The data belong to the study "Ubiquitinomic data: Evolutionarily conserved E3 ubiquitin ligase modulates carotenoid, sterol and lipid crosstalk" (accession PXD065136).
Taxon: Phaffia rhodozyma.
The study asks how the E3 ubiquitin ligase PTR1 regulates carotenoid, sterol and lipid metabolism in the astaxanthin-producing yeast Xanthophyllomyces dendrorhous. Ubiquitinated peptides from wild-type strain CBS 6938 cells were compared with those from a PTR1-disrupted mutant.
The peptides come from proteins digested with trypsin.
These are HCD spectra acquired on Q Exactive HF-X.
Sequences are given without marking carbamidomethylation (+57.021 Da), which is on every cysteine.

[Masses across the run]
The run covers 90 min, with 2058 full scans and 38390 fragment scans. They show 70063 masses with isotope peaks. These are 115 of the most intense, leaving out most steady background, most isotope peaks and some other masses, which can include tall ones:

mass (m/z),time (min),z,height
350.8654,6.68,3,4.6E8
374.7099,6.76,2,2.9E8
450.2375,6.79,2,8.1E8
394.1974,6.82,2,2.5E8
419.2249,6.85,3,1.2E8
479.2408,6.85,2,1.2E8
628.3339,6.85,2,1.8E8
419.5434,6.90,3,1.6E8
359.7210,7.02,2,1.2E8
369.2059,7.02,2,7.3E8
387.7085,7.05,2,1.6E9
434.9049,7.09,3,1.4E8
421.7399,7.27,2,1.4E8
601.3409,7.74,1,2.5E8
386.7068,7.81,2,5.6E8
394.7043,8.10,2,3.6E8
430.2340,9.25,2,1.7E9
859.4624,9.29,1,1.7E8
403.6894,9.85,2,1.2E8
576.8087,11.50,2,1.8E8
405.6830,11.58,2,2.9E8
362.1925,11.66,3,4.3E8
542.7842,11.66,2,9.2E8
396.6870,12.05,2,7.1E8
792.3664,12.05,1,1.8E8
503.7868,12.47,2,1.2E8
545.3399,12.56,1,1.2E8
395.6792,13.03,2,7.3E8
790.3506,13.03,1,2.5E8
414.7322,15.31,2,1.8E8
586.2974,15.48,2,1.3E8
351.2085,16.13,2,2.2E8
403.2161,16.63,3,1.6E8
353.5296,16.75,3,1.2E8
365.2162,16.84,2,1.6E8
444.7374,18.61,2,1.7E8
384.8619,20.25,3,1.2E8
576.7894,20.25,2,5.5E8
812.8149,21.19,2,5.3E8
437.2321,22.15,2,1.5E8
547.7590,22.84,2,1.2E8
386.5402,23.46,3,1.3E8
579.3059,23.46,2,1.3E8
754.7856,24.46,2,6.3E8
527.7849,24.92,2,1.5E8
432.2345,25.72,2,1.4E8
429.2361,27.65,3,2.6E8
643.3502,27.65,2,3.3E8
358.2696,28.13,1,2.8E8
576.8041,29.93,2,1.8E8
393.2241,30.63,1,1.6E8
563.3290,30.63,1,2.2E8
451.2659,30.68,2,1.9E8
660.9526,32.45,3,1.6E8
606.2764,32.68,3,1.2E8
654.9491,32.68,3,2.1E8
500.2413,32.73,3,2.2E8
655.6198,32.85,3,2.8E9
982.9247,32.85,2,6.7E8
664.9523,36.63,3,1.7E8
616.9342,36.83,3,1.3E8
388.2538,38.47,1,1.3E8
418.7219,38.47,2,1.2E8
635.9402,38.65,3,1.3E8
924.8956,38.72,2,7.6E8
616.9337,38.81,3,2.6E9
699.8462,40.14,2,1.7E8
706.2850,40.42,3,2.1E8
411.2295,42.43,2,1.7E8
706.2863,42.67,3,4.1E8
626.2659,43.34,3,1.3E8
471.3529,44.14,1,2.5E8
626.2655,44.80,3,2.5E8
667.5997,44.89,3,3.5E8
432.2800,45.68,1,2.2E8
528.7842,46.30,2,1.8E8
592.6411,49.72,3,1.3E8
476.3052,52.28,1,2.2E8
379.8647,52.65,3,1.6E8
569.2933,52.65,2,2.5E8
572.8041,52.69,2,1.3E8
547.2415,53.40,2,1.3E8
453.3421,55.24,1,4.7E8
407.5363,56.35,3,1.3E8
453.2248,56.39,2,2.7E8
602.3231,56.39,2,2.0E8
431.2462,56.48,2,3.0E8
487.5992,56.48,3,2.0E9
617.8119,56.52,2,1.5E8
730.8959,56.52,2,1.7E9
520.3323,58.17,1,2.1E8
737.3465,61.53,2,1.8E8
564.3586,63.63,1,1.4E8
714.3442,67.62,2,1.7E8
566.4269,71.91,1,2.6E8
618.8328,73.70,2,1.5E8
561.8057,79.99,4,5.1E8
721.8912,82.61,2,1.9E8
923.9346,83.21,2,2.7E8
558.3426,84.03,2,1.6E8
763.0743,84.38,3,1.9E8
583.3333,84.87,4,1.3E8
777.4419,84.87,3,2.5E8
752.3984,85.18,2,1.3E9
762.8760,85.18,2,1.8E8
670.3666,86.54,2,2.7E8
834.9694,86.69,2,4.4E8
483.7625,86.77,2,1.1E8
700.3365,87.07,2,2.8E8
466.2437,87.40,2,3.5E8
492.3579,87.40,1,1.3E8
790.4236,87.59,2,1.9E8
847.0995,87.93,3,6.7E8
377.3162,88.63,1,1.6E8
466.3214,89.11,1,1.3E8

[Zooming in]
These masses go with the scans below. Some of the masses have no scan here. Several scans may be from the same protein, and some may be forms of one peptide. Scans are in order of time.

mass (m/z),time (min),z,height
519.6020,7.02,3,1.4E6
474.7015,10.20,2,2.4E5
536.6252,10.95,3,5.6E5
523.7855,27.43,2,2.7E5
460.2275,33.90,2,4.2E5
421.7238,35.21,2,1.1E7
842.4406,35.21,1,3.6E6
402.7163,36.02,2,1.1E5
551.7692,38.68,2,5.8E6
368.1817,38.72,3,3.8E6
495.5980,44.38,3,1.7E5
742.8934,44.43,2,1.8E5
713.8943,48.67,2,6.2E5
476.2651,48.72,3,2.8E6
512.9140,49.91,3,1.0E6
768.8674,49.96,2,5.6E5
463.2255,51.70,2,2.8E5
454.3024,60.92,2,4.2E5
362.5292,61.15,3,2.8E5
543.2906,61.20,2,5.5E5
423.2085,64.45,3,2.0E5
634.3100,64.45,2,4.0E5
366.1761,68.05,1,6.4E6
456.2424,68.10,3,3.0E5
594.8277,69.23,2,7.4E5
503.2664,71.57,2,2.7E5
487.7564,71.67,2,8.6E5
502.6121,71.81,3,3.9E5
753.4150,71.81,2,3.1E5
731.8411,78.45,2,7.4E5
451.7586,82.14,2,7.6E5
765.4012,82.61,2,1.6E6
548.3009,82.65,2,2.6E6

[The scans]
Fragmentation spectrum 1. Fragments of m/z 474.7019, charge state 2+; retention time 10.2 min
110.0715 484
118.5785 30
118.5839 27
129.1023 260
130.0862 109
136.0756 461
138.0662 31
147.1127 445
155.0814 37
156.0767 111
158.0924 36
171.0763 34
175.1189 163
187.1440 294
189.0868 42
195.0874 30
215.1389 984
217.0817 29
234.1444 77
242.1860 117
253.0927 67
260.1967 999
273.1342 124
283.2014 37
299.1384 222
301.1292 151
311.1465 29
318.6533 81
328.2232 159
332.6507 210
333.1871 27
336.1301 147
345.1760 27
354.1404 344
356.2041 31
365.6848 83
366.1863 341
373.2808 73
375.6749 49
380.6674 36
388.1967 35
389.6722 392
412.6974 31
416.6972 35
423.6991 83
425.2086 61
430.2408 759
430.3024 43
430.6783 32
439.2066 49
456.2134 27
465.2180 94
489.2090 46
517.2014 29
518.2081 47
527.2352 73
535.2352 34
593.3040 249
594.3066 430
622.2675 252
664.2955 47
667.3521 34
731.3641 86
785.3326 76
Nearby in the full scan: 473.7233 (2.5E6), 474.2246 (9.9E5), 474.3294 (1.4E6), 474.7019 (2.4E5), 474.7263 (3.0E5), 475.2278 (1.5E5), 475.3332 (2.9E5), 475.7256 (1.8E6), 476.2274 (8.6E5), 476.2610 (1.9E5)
Rank 1: YYSGDESK (very high)
Fragment assignments:
129.10: y1-18
130.09: y1-17
136.08: Y immonium
147.11: y1
234.14: y2
299.14: a2
345.18: y3-18
518.21: y5-17
535.24: y5
622.27: y6
785.33: y7

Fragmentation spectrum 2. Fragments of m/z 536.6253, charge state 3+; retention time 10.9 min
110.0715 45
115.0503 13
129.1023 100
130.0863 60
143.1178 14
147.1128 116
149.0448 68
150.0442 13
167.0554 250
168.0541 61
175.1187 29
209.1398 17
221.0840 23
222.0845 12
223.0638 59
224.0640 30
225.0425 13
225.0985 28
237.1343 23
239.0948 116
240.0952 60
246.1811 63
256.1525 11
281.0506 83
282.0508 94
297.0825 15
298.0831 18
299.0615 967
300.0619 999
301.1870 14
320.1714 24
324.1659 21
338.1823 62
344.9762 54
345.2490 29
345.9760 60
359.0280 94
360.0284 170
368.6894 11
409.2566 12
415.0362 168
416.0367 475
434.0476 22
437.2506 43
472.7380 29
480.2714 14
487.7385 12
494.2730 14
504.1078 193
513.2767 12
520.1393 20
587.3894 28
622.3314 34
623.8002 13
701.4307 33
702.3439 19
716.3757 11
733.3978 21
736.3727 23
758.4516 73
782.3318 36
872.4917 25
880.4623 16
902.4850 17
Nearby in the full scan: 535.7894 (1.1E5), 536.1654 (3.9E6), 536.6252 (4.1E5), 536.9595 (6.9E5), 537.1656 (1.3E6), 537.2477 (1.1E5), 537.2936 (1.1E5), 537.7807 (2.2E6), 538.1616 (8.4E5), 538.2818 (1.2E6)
Rank 1: LSHVGQNNGNK(+114.04)VVK (high)
Fragment assignments:
110.07: H immonium
129.10: y1-18
130.09: y1-17
147.11: y1
246.18: y2
320.17: b3-18
338.18: b3
345.25: y3
368.69: b7^2
409.26: a4
437.25: b4
494.27: b5
587.39: y4
622.33: b6
623.80: b11-17^2
701.43: y5
736.37: b7
758.45: y6
872.49: y7

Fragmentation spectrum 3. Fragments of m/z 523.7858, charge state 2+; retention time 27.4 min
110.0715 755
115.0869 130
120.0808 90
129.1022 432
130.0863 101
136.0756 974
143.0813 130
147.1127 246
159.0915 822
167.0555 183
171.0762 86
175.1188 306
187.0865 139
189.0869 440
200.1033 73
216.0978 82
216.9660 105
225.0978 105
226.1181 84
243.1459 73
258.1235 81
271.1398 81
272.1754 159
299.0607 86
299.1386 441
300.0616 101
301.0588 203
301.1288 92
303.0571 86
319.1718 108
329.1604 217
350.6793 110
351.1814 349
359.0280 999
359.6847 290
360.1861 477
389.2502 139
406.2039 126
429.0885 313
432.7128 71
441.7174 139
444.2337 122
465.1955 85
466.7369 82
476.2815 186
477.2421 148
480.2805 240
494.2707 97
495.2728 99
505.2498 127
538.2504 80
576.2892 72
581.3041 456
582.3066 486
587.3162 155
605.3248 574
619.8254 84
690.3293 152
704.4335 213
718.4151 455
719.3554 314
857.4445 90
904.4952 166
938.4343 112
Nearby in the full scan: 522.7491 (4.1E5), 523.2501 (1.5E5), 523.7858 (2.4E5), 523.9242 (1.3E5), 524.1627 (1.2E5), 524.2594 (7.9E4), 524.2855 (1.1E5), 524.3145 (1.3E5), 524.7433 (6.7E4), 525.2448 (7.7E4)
Rank 1: AAWLESK(+114.04)K (very high)
Fragment assignments:
115.09: a2
129.10: y1-18
130.09: y1-17
143.08: b2
147.11: y1
159.09: W immonium
329.16: b3
389.25: y2
444.23: y6-17^2
476.28: y3
587.32: y4-18
605.32: y4
718.42: y5
904.50: y6

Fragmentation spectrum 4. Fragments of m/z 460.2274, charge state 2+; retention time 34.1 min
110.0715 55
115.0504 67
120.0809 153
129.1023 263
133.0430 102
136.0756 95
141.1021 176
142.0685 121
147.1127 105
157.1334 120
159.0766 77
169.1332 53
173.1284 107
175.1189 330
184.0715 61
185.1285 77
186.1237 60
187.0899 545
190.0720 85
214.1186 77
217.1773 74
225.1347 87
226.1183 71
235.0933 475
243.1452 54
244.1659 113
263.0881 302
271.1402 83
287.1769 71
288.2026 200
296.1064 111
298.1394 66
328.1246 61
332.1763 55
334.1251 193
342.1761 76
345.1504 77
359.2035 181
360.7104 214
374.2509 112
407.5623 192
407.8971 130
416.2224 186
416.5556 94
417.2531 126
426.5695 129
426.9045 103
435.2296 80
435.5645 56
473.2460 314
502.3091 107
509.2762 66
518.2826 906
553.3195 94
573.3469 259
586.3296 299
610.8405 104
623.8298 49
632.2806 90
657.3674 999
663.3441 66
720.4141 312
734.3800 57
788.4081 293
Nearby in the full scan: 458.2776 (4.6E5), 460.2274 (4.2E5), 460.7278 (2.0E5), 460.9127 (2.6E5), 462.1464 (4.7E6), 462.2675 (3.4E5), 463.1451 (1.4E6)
Rank 1: MMAINPSR (very high)
Fragment assignments:
175.12: y1
235.09: a2
263.09: b2
334.13: b3
342.18: y3-17
359.20: y3
473.25: y4
586.33: y5
657.37: y6
788.41: y7

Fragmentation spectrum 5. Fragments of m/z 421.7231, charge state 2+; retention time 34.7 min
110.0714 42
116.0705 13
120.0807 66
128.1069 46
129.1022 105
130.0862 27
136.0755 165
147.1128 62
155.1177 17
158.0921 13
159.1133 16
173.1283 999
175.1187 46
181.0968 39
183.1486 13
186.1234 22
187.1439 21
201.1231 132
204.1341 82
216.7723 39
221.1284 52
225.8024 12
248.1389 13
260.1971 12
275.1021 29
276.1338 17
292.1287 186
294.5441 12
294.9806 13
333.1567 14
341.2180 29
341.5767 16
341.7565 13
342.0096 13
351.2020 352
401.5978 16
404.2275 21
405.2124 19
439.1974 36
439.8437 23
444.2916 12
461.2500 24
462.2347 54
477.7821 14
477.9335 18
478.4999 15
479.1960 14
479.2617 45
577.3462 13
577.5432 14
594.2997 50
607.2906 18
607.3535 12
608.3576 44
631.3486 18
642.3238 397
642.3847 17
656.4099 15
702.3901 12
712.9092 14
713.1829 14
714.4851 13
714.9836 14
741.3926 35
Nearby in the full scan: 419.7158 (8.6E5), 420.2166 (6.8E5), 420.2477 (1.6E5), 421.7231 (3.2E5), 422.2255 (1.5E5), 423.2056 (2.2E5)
Rank 1: TVYQFGK (very high)
Fragment assignments:
120.08: F immonium
129.10: y1-18
130.09: y1-17
136.08: Y immonium
147.11: y1
173.13: a2
186.12: y2-18
201.12: b2
204.13: y2
248.14: int(QF-28)
276.13: int(QF)
292.13: int(YQ)
333.16: int(QFG)
351.20: y3
439.20: int(YQF)
461.25: y4-18
462.23: y4-17
479.26: y4
642.32: y5
741.39: y6

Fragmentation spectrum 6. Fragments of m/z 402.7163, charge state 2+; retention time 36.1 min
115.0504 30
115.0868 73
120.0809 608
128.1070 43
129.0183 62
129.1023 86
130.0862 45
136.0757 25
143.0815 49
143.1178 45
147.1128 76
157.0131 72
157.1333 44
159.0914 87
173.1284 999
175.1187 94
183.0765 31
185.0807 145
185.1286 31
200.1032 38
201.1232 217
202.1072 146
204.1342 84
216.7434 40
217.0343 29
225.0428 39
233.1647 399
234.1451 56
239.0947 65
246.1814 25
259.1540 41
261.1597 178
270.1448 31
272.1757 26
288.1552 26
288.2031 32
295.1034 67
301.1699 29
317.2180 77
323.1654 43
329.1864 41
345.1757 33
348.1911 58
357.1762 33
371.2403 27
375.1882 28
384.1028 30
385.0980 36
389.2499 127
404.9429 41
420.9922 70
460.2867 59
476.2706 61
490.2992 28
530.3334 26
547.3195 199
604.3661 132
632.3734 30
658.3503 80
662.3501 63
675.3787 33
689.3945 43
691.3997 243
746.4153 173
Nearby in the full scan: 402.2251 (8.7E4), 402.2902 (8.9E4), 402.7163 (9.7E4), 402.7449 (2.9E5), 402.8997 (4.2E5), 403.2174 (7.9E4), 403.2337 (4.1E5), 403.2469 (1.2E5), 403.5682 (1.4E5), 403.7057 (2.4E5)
Compared with scan 3, the neutral mass is about 242.14 Da lighter. Recurring here: that scan's b2 and y1. Shifted by that mass: scan 3's y3 to 234.15 (y2 here), y5 to 476.27 (y4 here), y6 to 662.35 (y5 here).
Rank 1: AAWLESK (high)
Fragment assignments:
115.09: a2
129.10: y1-18
130.09: y1-17
143.08: b2
147.11: y1
159.09: W immonium
234.15: y2
323.17: y5-17^2
345.18: y3-18
476.27: y4
662.35: y5
Probable second peptide in the scan: ISSSLLGK (2+, m/z 402.75): b2 201.12, y2 204.13, b3 288.16, y3 317.22, b4 375.19, y6 604.37, y7 691.40

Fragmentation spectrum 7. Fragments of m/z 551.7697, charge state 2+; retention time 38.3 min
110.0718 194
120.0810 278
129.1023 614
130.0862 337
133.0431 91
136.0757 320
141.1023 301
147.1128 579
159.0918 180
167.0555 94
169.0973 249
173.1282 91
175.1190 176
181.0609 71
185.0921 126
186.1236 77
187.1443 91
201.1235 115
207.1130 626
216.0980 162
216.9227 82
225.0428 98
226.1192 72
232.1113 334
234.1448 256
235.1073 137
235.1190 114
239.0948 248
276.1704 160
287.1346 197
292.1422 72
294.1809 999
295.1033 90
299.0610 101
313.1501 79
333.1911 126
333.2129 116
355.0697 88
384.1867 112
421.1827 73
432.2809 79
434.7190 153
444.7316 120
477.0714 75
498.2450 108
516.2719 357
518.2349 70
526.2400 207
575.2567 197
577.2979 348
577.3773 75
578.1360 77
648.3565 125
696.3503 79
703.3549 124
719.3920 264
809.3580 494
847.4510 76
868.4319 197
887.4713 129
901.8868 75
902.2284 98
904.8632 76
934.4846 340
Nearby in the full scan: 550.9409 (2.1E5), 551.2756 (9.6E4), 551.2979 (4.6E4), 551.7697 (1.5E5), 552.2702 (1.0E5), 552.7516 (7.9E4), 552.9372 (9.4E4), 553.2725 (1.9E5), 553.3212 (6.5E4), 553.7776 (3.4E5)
Rank 1: SFGPHPADFK (high)
Fragment assignments:
110.07: H immonium
120.08: F immonium
129.10: y1-18
130.09: y1-17
147.11: y1
207.11: a2
235.11: b2
276.17: y2-18
292.14: int(GPH)
294.18: y2
421.18: int(HPAD)
434.72: y8^2
498.25: a5
518.23: int(PHPAD)
526.24: b5
577.30: y5
696.35: y6-18
809.36: b8
868.43: y8

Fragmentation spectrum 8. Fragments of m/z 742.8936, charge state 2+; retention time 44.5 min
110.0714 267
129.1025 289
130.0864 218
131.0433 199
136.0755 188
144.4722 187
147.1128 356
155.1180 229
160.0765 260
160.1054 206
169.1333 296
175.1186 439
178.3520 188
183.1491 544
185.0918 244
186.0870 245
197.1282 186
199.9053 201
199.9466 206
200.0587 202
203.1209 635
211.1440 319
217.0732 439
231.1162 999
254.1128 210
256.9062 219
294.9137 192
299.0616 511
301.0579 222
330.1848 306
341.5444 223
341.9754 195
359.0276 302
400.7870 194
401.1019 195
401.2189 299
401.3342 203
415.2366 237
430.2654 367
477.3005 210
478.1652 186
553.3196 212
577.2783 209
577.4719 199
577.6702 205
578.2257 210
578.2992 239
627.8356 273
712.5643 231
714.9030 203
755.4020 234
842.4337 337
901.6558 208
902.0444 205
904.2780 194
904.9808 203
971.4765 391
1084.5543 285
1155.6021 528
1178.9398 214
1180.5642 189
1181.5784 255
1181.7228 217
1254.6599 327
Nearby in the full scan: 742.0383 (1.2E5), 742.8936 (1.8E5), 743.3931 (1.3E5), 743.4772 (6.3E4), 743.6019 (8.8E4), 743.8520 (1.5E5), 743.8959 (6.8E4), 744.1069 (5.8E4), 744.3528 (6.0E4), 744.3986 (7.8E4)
Rank 1: VMVALESHTSPSVK (very high)
Fragment assignments:
110.07: H immonium
129.10: y1-18
130.09: y1-17
147.11: y1
203.12: a2
231.12: b2
330.18: b3
401.22: b4
415.24: int(MVAL)
430.27: y4
578.30: y11^2
627.84: y12^2
755.40: y7
842.43: y8
971.48: y9
1084.55: y10
1155.60: y11
1254.66: y12

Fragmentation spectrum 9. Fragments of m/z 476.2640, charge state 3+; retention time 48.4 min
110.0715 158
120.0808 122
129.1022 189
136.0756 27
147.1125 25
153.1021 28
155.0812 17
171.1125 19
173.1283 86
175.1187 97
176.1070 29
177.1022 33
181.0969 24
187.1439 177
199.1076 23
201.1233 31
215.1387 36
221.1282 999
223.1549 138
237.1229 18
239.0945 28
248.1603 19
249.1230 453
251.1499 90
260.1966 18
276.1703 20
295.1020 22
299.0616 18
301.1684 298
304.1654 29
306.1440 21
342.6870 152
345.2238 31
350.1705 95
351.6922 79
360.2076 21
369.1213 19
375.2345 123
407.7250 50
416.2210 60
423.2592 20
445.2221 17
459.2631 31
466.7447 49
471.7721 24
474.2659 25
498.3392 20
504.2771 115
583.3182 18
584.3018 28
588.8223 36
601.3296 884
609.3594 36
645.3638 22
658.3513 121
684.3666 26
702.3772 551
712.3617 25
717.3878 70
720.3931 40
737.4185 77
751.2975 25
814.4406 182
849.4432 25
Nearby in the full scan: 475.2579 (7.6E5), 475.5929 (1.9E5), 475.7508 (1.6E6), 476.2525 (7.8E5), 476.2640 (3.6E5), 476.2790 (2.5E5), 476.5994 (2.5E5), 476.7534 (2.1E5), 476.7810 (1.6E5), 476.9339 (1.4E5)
Rank 1: HISFKPGSVEGIR (very high)
Fragment assignments:
110.07: H immonium
120.08: F immonium
175.12: y1
223.15: a2
251.15: b2
345.22: y3
407.73: y8^2
471.77: y9^2
474.27: y4
588.82: y11^2
645.36: y12^2
717.39: y7
814.44: y8
Probable second peptide in the scan: TFTPESLR (2+, m/z 475.75): b2 249.12, b3 350.17, y3 375.23, y4 504.28, y5 601.33, y6 702.38, y7 849.44

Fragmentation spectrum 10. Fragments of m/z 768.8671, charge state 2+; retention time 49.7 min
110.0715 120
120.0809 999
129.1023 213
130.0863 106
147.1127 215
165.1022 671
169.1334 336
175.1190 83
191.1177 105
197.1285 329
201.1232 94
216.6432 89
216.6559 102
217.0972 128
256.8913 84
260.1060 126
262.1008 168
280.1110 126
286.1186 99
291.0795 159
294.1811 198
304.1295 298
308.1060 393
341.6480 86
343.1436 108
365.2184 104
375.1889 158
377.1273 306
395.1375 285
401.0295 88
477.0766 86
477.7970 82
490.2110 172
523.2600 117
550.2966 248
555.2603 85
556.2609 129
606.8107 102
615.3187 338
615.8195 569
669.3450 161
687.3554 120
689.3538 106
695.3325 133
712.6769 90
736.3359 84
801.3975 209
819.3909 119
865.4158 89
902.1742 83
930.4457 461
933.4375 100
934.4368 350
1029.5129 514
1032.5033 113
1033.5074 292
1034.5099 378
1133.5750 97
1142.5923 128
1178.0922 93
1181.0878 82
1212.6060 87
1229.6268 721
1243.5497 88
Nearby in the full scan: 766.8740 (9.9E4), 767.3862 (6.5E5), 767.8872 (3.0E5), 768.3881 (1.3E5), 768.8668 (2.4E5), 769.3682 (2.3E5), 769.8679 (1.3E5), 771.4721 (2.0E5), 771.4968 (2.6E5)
Rank 1: FCSIVENHGQAFK (very high)
Fragment assignments:
110.07: H immonium
120.08: F immonium
129.10: y1-18
130.09: y1-17
147.11: y1
201.12: int(SI)
280.11: a2
294.18: y2
308.11: b2
365.22: y3
377.13: b3-18
395.14: b3
490.21: b4-18
550.30: y5
606.81: y11-17^2
615.32: y11^2
687.36: y6
695.33: y12^2
736.34: b6
801.40: y7
930.45: y8
1029.51: y9
1142.59: y10
1212.61: y11-17
1229.63: y11
1243.55: b11

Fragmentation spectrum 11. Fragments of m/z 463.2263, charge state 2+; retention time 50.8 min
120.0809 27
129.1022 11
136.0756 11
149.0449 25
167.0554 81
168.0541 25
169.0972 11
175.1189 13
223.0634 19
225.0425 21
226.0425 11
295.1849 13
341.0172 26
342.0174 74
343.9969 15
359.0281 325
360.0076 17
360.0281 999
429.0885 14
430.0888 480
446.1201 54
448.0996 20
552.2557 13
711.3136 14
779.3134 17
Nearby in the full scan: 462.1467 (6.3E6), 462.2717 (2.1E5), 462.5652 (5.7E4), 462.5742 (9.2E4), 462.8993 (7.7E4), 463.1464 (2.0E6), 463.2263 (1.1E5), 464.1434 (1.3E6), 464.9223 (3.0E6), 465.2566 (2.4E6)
Rank 1: LTMFEER (high)
Fragment assignments:
120.08: F immonium
175.12: y1
711.31: y5

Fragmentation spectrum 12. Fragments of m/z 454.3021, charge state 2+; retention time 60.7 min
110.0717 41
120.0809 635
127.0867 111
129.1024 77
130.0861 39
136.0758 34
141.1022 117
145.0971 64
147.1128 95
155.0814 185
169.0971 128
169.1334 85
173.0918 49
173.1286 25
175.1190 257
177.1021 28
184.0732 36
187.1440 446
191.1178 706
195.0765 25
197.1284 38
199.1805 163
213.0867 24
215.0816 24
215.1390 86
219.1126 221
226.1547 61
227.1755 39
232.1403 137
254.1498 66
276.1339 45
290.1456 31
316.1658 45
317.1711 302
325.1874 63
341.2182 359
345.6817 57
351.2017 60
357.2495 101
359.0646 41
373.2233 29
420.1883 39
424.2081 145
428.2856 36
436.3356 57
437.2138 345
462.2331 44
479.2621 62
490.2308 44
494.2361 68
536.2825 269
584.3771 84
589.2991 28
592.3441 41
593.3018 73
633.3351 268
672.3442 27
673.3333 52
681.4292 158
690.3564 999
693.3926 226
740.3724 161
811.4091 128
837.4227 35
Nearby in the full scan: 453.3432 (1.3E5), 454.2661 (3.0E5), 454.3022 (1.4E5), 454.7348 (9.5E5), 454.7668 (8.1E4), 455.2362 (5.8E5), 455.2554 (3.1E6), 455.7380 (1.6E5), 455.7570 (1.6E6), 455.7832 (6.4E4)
Rank 1: LLPGVAPLK (moderate)
Fragment assignments:
129.10: y1-18
130.09: y1-17
147.11: y1
199.18: a2
227.18: b2
341.22: y7^2
357.25: y3
428.29: y4
584.38: y6
681.43: y7
Probable second peptide in the scan: AFGPVFDR (2+, m/z 454.74): y1 175.12, b2 219.11, b3 276.13, y2 290.15, y3 437.21, y4 536.28, y5 633.34, y6 690.36, y7 837.42

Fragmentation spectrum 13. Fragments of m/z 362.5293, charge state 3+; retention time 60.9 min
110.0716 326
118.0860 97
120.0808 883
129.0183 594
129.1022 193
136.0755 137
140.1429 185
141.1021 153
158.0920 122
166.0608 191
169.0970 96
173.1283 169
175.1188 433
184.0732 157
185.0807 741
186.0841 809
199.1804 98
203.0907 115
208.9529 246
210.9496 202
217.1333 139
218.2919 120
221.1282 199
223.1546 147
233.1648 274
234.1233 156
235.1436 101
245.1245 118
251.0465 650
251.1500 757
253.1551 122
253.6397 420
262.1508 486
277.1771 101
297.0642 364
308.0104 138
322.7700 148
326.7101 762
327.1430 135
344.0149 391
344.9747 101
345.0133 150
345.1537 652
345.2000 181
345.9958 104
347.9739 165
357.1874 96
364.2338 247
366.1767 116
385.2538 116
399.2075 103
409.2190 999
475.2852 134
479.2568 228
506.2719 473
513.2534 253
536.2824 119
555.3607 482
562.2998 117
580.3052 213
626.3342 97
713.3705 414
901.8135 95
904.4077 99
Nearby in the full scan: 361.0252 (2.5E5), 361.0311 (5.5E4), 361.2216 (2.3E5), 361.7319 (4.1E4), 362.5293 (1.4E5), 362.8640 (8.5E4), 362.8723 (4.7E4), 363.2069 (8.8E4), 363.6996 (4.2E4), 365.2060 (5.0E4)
Rank 1: IHIDTPFSR (very high)
Fragment assignments:
110.07: H immonium
120.08: F immonium
158.09: y1-17
175.12: y1
223.15: a2
245.12: y2-17
251.15: b2
253.64: y4^2
262.15: y2
364.23: b3
366.18: int(HID)
409.22: y3
479.26: b4
506.27: y4
562.30: b5-18
580.31: b5
Probable second peptide in the scan: FLLSLNSHR (3+, m/z 362.87): y3 399.21, y4 513.25, y5 626.33, y6 713.37

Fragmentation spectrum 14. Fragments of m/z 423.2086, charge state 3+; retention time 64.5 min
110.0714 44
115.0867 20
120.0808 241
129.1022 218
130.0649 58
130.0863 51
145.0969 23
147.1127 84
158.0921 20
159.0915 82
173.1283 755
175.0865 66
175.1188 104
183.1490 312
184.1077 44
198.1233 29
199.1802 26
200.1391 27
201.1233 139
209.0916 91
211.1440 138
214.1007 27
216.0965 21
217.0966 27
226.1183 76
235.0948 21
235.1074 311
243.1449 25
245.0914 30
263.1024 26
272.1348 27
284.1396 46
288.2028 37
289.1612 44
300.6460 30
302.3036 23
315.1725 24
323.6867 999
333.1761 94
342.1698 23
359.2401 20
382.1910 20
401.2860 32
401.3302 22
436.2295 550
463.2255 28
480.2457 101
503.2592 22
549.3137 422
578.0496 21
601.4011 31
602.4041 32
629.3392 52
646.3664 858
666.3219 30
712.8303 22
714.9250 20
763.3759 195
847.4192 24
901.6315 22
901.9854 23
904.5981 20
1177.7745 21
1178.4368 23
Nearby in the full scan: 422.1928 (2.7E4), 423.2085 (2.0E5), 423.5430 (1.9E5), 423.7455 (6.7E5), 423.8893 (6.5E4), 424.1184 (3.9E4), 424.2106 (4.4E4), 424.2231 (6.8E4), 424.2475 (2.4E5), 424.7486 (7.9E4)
Rank 1: DFNKPWFGEK (very high)
Fragment assignments:
120.08: F immonium
129.10: y1-18
130.09: y1-17
147.11: y1
159.09: W immonium
235.11: a2
245.09: b2-18
263.10: b2
333.18: y3
382.19: y6^2
480.25: y4
503.26: y8^2
666.32: y5
763.38: y6

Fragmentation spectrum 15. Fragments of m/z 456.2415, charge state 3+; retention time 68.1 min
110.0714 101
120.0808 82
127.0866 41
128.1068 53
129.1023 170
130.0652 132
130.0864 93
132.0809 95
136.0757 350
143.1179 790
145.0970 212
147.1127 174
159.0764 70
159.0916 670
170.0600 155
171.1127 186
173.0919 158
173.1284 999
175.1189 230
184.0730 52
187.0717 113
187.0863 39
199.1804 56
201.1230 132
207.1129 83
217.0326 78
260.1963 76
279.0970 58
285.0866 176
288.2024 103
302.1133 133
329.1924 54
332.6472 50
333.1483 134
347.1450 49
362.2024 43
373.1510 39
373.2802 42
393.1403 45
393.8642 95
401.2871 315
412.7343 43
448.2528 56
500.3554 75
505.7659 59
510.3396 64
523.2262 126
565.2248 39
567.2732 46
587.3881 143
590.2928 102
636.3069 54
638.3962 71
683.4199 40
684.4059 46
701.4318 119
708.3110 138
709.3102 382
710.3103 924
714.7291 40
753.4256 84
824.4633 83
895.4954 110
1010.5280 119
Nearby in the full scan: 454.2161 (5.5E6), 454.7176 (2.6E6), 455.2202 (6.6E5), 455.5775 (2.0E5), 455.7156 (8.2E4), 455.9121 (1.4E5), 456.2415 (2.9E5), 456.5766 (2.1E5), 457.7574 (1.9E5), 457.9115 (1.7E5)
Rank 1: AVWDAADQHLLK (very high)
Fragment assignments:
110.07: H immonium
129.10: y1-18
130.09: y1-17
143.12: a2
147.11: y1
159.09: W immonium
171.11: b2
260.20: y2
373.15: int(WDA)
373.28: y3
412.73: y7^2
448.25: y8^2
505.77: y9^2
510.34: y4
590.29: y10-17^2
638.40: y5
753.43: y6
824.46: y7
895.50: y8
1010.53: y9

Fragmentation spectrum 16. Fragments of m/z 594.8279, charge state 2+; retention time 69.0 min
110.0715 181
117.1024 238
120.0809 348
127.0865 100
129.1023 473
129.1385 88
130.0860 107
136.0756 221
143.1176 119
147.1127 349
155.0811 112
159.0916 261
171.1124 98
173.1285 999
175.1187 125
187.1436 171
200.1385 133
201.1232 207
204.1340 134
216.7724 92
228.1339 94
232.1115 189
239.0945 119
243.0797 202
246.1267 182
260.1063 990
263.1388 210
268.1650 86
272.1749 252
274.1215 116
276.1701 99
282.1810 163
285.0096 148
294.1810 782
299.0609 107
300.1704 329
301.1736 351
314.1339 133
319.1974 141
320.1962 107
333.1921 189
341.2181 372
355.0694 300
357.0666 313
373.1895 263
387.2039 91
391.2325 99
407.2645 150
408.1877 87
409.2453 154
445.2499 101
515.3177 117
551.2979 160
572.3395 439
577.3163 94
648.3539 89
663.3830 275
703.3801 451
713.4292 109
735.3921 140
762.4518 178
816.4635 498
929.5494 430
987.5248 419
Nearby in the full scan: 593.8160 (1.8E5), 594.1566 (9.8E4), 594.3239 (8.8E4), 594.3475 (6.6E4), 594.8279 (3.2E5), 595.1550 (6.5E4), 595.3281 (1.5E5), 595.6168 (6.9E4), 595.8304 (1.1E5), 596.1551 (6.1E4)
Rank 1: VCILMGPVATK (very high)
Fragment assignments:
129.10: y1-18
130.09: y1-17
147.11: y1
232.11: a2
260.11: b2
268.17: int(PVA)
319.20: y3
373.19: b3
387.20: int(CIL)
515.32: y5
572.34: y6
703.38: y7
816.46: y8
929.55: y9

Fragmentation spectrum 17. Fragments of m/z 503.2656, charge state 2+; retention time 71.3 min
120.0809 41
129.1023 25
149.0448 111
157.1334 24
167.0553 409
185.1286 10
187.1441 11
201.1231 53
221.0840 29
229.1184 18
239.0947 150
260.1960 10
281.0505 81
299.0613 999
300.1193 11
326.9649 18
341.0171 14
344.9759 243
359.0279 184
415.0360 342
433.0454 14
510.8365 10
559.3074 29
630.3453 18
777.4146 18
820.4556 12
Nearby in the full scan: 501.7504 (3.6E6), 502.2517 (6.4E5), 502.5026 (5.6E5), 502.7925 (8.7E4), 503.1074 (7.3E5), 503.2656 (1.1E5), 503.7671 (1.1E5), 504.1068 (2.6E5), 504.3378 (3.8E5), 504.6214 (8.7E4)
Rank 1: DLFAPSDLK (high)
Fragment assignments:
120.08: F immonium
129.10: y1-18
201.12: a2
229.12: b2
260.20: y2
559.31: y5
630.35: y6
777.41: y7

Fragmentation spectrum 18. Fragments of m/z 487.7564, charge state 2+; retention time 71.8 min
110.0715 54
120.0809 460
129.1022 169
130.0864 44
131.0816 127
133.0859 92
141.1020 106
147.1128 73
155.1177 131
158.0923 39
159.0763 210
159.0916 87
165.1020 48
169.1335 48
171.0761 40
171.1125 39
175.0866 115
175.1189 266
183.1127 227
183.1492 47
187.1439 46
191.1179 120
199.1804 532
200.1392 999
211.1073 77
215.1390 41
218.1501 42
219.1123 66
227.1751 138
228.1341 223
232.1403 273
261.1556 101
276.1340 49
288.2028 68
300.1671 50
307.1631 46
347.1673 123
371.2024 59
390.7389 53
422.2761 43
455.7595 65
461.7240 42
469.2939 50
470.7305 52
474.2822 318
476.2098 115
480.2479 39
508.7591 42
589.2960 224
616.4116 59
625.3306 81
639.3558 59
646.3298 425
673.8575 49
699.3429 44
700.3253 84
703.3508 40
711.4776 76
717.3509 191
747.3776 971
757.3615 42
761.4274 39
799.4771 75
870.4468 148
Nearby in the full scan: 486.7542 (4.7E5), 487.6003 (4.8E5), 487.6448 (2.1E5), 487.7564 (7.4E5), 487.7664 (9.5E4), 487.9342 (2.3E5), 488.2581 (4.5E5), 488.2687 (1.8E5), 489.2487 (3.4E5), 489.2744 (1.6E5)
Rank 1: NLTGDWLR (moderate)
Fragment assignments:
158.09: y1-17
159.09: W immonium
175.12: y1
200.14: a2
211.11: b2-17
228.13: b2
288.20: y2
474.28: y3
646.33: y5
747.38: y6

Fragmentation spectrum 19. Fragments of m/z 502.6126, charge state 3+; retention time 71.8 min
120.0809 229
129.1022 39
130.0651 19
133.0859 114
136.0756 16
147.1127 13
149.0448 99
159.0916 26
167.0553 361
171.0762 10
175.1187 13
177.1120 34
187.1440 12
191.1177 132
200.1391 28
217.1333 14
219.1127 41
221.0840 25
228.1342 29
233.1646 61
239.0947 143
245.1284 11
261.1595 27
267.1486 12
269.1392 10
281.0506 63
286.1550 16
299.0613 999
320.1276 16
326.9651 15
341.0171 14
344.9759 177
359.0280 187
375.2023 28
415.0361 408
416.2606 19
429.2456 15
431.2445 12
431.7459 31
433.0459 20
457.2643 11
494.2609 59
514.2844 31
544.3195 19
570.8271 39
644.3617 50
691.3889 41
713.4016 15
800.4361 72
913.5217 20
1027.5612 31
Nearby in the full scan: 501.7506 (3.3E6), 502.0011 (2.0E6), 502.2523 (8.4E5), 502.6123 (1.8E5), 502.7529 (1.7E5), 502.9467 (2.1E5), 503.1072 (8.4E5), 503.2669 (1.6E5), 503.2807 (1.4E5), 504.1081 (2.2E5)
Rank 1: AFFLNISQRPGQK (very high)
Fragment assignments:
120.08: F immonium
129.10: y1-18
147.11: y1
191.12: a2
219.11: b2
429.25: y4
457.26: y8^2
514.28: y9^2
570.83: y10^2
644.36: y11^2
713.40: y6
800.44: y7
913.52: y8
1027.56: y9

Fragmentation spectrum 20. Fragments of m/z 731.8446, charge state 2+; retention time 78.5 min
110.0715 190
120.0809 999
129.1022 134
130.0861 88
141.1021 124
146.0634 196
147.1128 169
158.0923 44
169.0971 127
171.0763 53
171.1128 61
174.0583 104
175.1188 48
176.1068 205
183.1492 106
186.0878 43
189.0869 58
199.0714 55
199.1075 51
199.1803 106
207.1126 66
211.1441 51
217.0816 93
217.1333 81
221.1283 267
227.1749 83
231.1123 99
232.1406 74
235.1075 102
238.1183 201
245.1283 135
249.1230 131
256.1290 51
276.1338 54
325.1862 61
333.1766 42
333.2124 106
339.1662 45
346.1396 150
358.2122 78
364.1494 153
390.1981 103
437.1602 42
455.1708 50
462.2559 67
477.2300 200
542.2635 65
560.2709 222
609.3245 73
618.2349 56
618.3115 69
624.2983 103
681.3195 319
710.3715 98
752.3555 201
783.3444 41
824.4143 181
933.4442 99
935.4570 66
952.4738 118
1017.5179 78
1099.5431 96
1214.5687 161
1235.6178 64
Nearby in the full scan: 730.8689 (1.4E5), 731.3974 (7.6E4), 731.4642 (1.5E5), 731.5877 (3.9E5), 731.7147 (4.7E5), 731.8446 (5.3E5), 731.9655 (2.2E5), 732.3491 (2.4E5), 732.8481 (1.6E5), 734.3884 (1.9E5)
Rank 1: FTDFQNTFESVK (very high)
Fragment assignments:
120.08: F immonium
129.10: y1-18
130.09: y1-17
147.11: y1
221.13: a2
231.11: b2-18
249.12: b2
333.21: y3
346.14: b3-18
364.15: b3
462.26: y4
609.32: y5
710.37: y6
824.41: y7
952.47: y8
1099.54: y9
1214.57: y10

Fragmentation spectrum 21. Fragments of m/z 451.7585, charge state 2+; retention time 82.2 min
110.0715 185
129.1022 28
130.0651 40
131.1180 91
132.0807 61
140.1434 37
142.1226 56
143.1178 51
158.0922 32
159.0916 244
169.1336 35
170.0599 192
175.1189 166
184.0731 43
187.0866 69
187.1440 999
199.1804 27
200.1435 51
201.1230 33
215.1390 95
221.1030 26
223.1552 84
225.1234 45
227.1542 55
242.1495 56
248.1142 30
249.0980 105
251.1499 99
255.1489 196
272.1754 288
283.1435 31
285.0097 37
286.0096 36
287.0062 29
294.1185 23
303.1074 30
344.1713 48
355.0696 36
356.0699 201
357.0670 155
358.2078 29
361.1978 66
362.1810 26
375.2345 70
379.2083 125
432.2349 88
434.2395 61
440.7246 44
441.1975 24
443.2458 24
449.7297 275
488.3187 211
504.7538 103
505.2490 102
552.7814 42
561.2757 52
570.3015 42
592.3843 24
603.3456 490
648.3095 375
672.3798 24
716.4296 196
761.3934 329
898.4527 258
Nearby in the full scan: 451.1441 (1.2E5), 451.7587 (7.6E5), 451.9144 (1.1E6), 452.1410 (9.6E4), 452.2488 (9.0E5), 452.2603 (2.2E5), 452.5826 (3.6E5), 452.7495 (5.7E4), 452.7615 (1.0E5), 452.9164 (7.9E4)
Rank 1: WIDISLR (very high)
Fragment assignments:
158.09: y1-17
159.09: W immonium
175.12: y1
272.18: a2
358.21: y3-17
375.23: y3
443.25: precursor-17^2
488.32: y4
603.35: y5
716.43: y6

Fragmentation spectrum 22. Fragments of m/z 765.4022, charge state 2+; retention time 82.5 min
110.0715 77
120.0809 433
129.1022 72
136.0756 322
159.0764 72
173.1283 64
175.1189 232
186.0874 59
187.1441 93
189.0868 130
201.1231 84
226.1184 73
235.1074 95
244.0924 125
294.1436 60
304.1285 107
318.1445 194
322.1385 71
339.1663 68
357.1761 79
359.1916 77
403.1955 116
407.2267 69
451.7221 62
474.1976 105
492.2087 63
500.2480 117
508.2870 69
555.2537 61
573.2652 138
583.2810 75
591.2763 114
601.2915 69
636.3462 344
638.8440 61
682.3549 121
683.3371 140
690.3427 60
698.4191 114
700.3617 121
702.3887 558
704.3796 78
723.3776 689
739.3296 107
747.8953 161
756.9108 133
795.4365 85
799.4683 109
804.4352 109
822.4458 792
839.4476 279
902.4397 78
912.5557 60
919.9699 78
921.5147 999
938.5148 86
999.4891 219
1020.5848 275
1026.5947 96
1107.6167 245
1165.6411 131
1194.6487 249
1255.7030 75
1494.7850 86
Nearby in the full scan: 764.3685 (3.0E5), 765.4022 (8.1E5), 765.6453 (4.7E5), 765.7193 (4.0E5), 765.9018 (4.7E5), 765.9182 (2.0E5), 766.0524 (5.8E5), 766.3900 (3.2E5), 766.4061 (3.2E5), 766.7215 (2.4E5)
Rank 1: TSFSSVVVSGAAYVR (very high)
Fragment assignments:
120.08: F immonium
136.08: Y immonium
175.12: y1
189.09: b2
235.11: int(SF)
304.13: int(SFS-18)
318.14: b3-18
322.14: int(SFS)
492.21: b5-18
508.29: y4
591.28: b6-18
636.35: y6
690.34: b7-18
723.38: y7
804.44: y8-18
822.45: y8
921.51: y9
1020.58: y10
1107.62: y11
1194.65: y12

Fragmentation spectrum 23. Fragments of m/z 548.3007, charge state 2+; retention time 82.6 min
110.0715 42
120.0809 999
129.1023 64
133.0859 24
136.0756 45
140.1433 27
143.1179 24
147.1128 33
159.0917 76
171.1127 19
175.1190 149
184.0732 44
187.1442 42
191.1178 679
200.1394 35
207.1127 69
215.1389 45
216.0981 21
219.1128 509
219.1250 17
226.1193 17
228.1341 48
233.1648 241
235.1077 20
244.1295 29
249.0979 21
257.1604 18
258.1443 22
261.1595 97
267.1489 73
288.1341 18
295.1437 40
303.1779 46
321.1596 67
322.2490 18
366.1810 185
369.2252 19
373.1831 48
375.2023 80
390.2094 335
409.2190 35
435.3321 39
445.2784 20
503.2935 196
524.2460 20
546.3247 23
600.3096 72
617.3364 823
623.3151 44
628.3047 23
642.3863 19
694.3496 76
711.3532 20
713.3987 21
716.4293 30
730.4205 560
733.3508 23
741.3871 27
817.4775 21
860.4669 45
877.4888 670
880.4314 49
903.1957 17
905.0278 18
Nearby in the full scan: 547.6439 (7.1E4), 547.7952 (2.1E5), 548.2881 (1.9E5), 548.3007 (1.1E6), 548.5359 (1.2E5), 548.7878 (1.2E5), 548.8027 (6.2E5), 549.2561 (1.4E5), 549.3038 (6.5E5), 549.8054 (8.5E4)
Relative to scan 19, this peptide measures about 410.23 Da lighter. Shared peaks include that scan's b2. Moved by the same mass: scan 19's y6 to 303.18 (y2 here), y7 to 390.21 (y3 here), y8 to 503.29 (y4 here), y9 to 617.34 (y5 here).
Rank 1: AFFLNISQR (very high)
Fragment assignments:
120.08: F immonium
175.12: y1
191.12: a2
200.14: int(LN-28)
216.10: int(SQ)
219.11: b2
228.13: int(LN)
233.16: int(FL-28)
261.16: int(FL)
267.15: int(FF-28)
295.14: int(FF)
303.18: y2
366.18: b3
373.18: y3-17
375.20: int(FLN)
390.21: y3
503.29: y4
600.31: y5-17
617.34: y5
713.40: y6-17
730.42: y6
860.47: y7-17
877.49: y7

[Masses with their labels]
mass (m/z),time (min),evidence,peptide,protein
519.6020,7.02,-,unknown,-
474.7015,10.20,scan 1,YYSGDESK,Fatty acid synthase complex subunit beta (A0A0F7SU12)
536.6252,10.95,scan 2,LSHVGQNNGNK(+114.04)VVK,Fatty acid synthase complex subunit beta (A0A0F7SU12)
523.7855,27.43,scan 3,AAWLESK(+114.04)K,Fatty acid synthase complex subunit beta (A0A0F7SU12)
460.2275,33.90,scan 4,MMAINPSR,Fatty acid synthase complex subunit beta (A0A0F7SU12)
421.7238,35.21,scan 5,TVYQFGK,Fatty acid synthase complex subunit beta (A0A0F7SU12)
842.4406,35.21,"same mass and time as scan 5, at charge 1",TVYQFGK,Fatty acid synthase complex subunit beta (A0A0F7SU12)
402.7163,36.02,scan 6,AAWLESK,Fatty acid synthase complex subunit beta (A0A0F7SU12)
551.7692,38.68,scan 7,SFGPHPADFK,Fatty acid synthase complex subunit beta (A0A0F7SU12)
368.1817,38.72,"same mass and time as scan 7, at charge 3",SFGPHPADFK,Fatty acid synthase complex subunit beta (A0A0F7SU12)
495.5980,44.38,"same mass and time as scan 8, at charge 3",VMVALESHTSPSVK,Fatty acid synthase complex subunit beta (A0A0F7SU12)
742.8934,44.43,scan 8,VMVALESHTSPSVK,Fatty acid synthase complex subunit beta (A0A0F7SU12)
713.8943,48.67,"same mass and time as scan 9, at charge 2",HISFKPGSVEGIR,Fatty acid synthase complex subunit beta (A0A0F7SU12)
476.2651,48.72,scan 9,HISFKPGSVEGIR,Fatty acid synthase complex subunit beta (A0A0F7SU12)
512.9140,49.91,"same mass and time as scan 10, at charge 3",FCSIVENHGQAFK,Fatty acid synthase complex subunit beta (A0A0F7SU12)
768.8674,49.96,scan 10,FCSIVENHGQAFK,Fatty acid synthase complex subunit beta (A0A0F7SU12)
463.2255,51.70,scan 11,LTMFEER,Fatty acid synthase complex subunit beta (A0A0F7SU12)
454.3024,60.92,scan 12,LLPGVAPLK (uncertain),"Fatty acid synthase complex subunit beta (A0A0F7SU12), if the peptide is right"
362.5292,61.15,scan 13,IHIDTPFSR,Fatty acid synthase complex subunit beta (A0A0F7SU12)
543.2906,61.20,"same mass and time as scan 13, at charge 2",IHIDTPFSR,Fatty acid synthase complex subunit beta (A0A0F7SU12)
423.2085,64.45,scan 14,DFNKPWFGEK,Fatty acid synthase complex subunit beta (A0A0F7SU12)
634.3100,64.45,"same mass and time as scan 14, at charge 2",DFNKPWFGEK,Fatty acid synthase complex subunit beta (A0A0F7SU12)
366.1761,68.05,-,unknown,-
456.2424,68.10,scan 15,AVWDAADQHLLK,Fatty acid synthase complex subunit beta (A0A0F7SU12)
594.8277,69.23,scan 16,VCILMGPVATK,Fatty acid synthase complex subunit beta (A0A0F7SU12)
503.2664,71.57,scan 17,DLFAPSDLK,Fatty acid synthase complex subunit beta (A0A0F7SU12)
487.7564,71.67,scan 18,NLTGDWLR (uncertain),"Fatty acid synthase complex subunit beta (A0A0F7SU12), if the peptide is right"
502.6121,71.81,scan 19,AFFLNISQRPGQK,Fatty acid synthase complex subunit beta (A0A0F7SU12)
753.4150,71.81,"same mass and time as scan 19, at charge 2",AFFLNISQRPGQK,Fatty acid synthase complex subunit beta (A0A0F7SU12)
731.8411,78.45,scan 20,FTDFQNTFESVK,Fatty acid synthase complex subunit beta (A0A0F7SU12)
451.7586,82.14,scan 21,WIDISLR,Fatty acid synthase complex subunit beta (A0A0F7SU12)
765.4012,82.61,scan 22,TSFSSVVVSGAAYVR,Fatty acid synthase complex subunit beta (A0A0F7SU12)
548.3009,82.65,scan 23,AFFLNISQR,Fatty acid synthase complex subunit beta (A0A0F7SU12)

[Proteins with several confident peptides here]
- Scans 1, 2, 3, 4, 5, 6, 7, 8, 9, 10, 11, 13, 14, 15, 16, 17, 19, 20, 21, 22 and 23: 21 peptides of Fatty acid synthase complex subunit beta (A0A0F7SU12, Phaffia rhodozyma). These scans cover residues 482-490, 604-612, 732-744, 836-849, 912-919, 929-938, 971-977, 1037-1049, 1087-1097, 1125-1132, 1162-1168, 1242-1251, 1266-1272, 1344-1356, 1460-1471, 1523-1537, 1675-1688, 1738-1749 and 1900-1907 of its 1910 residues. Scans 12 and 18 may belong here too.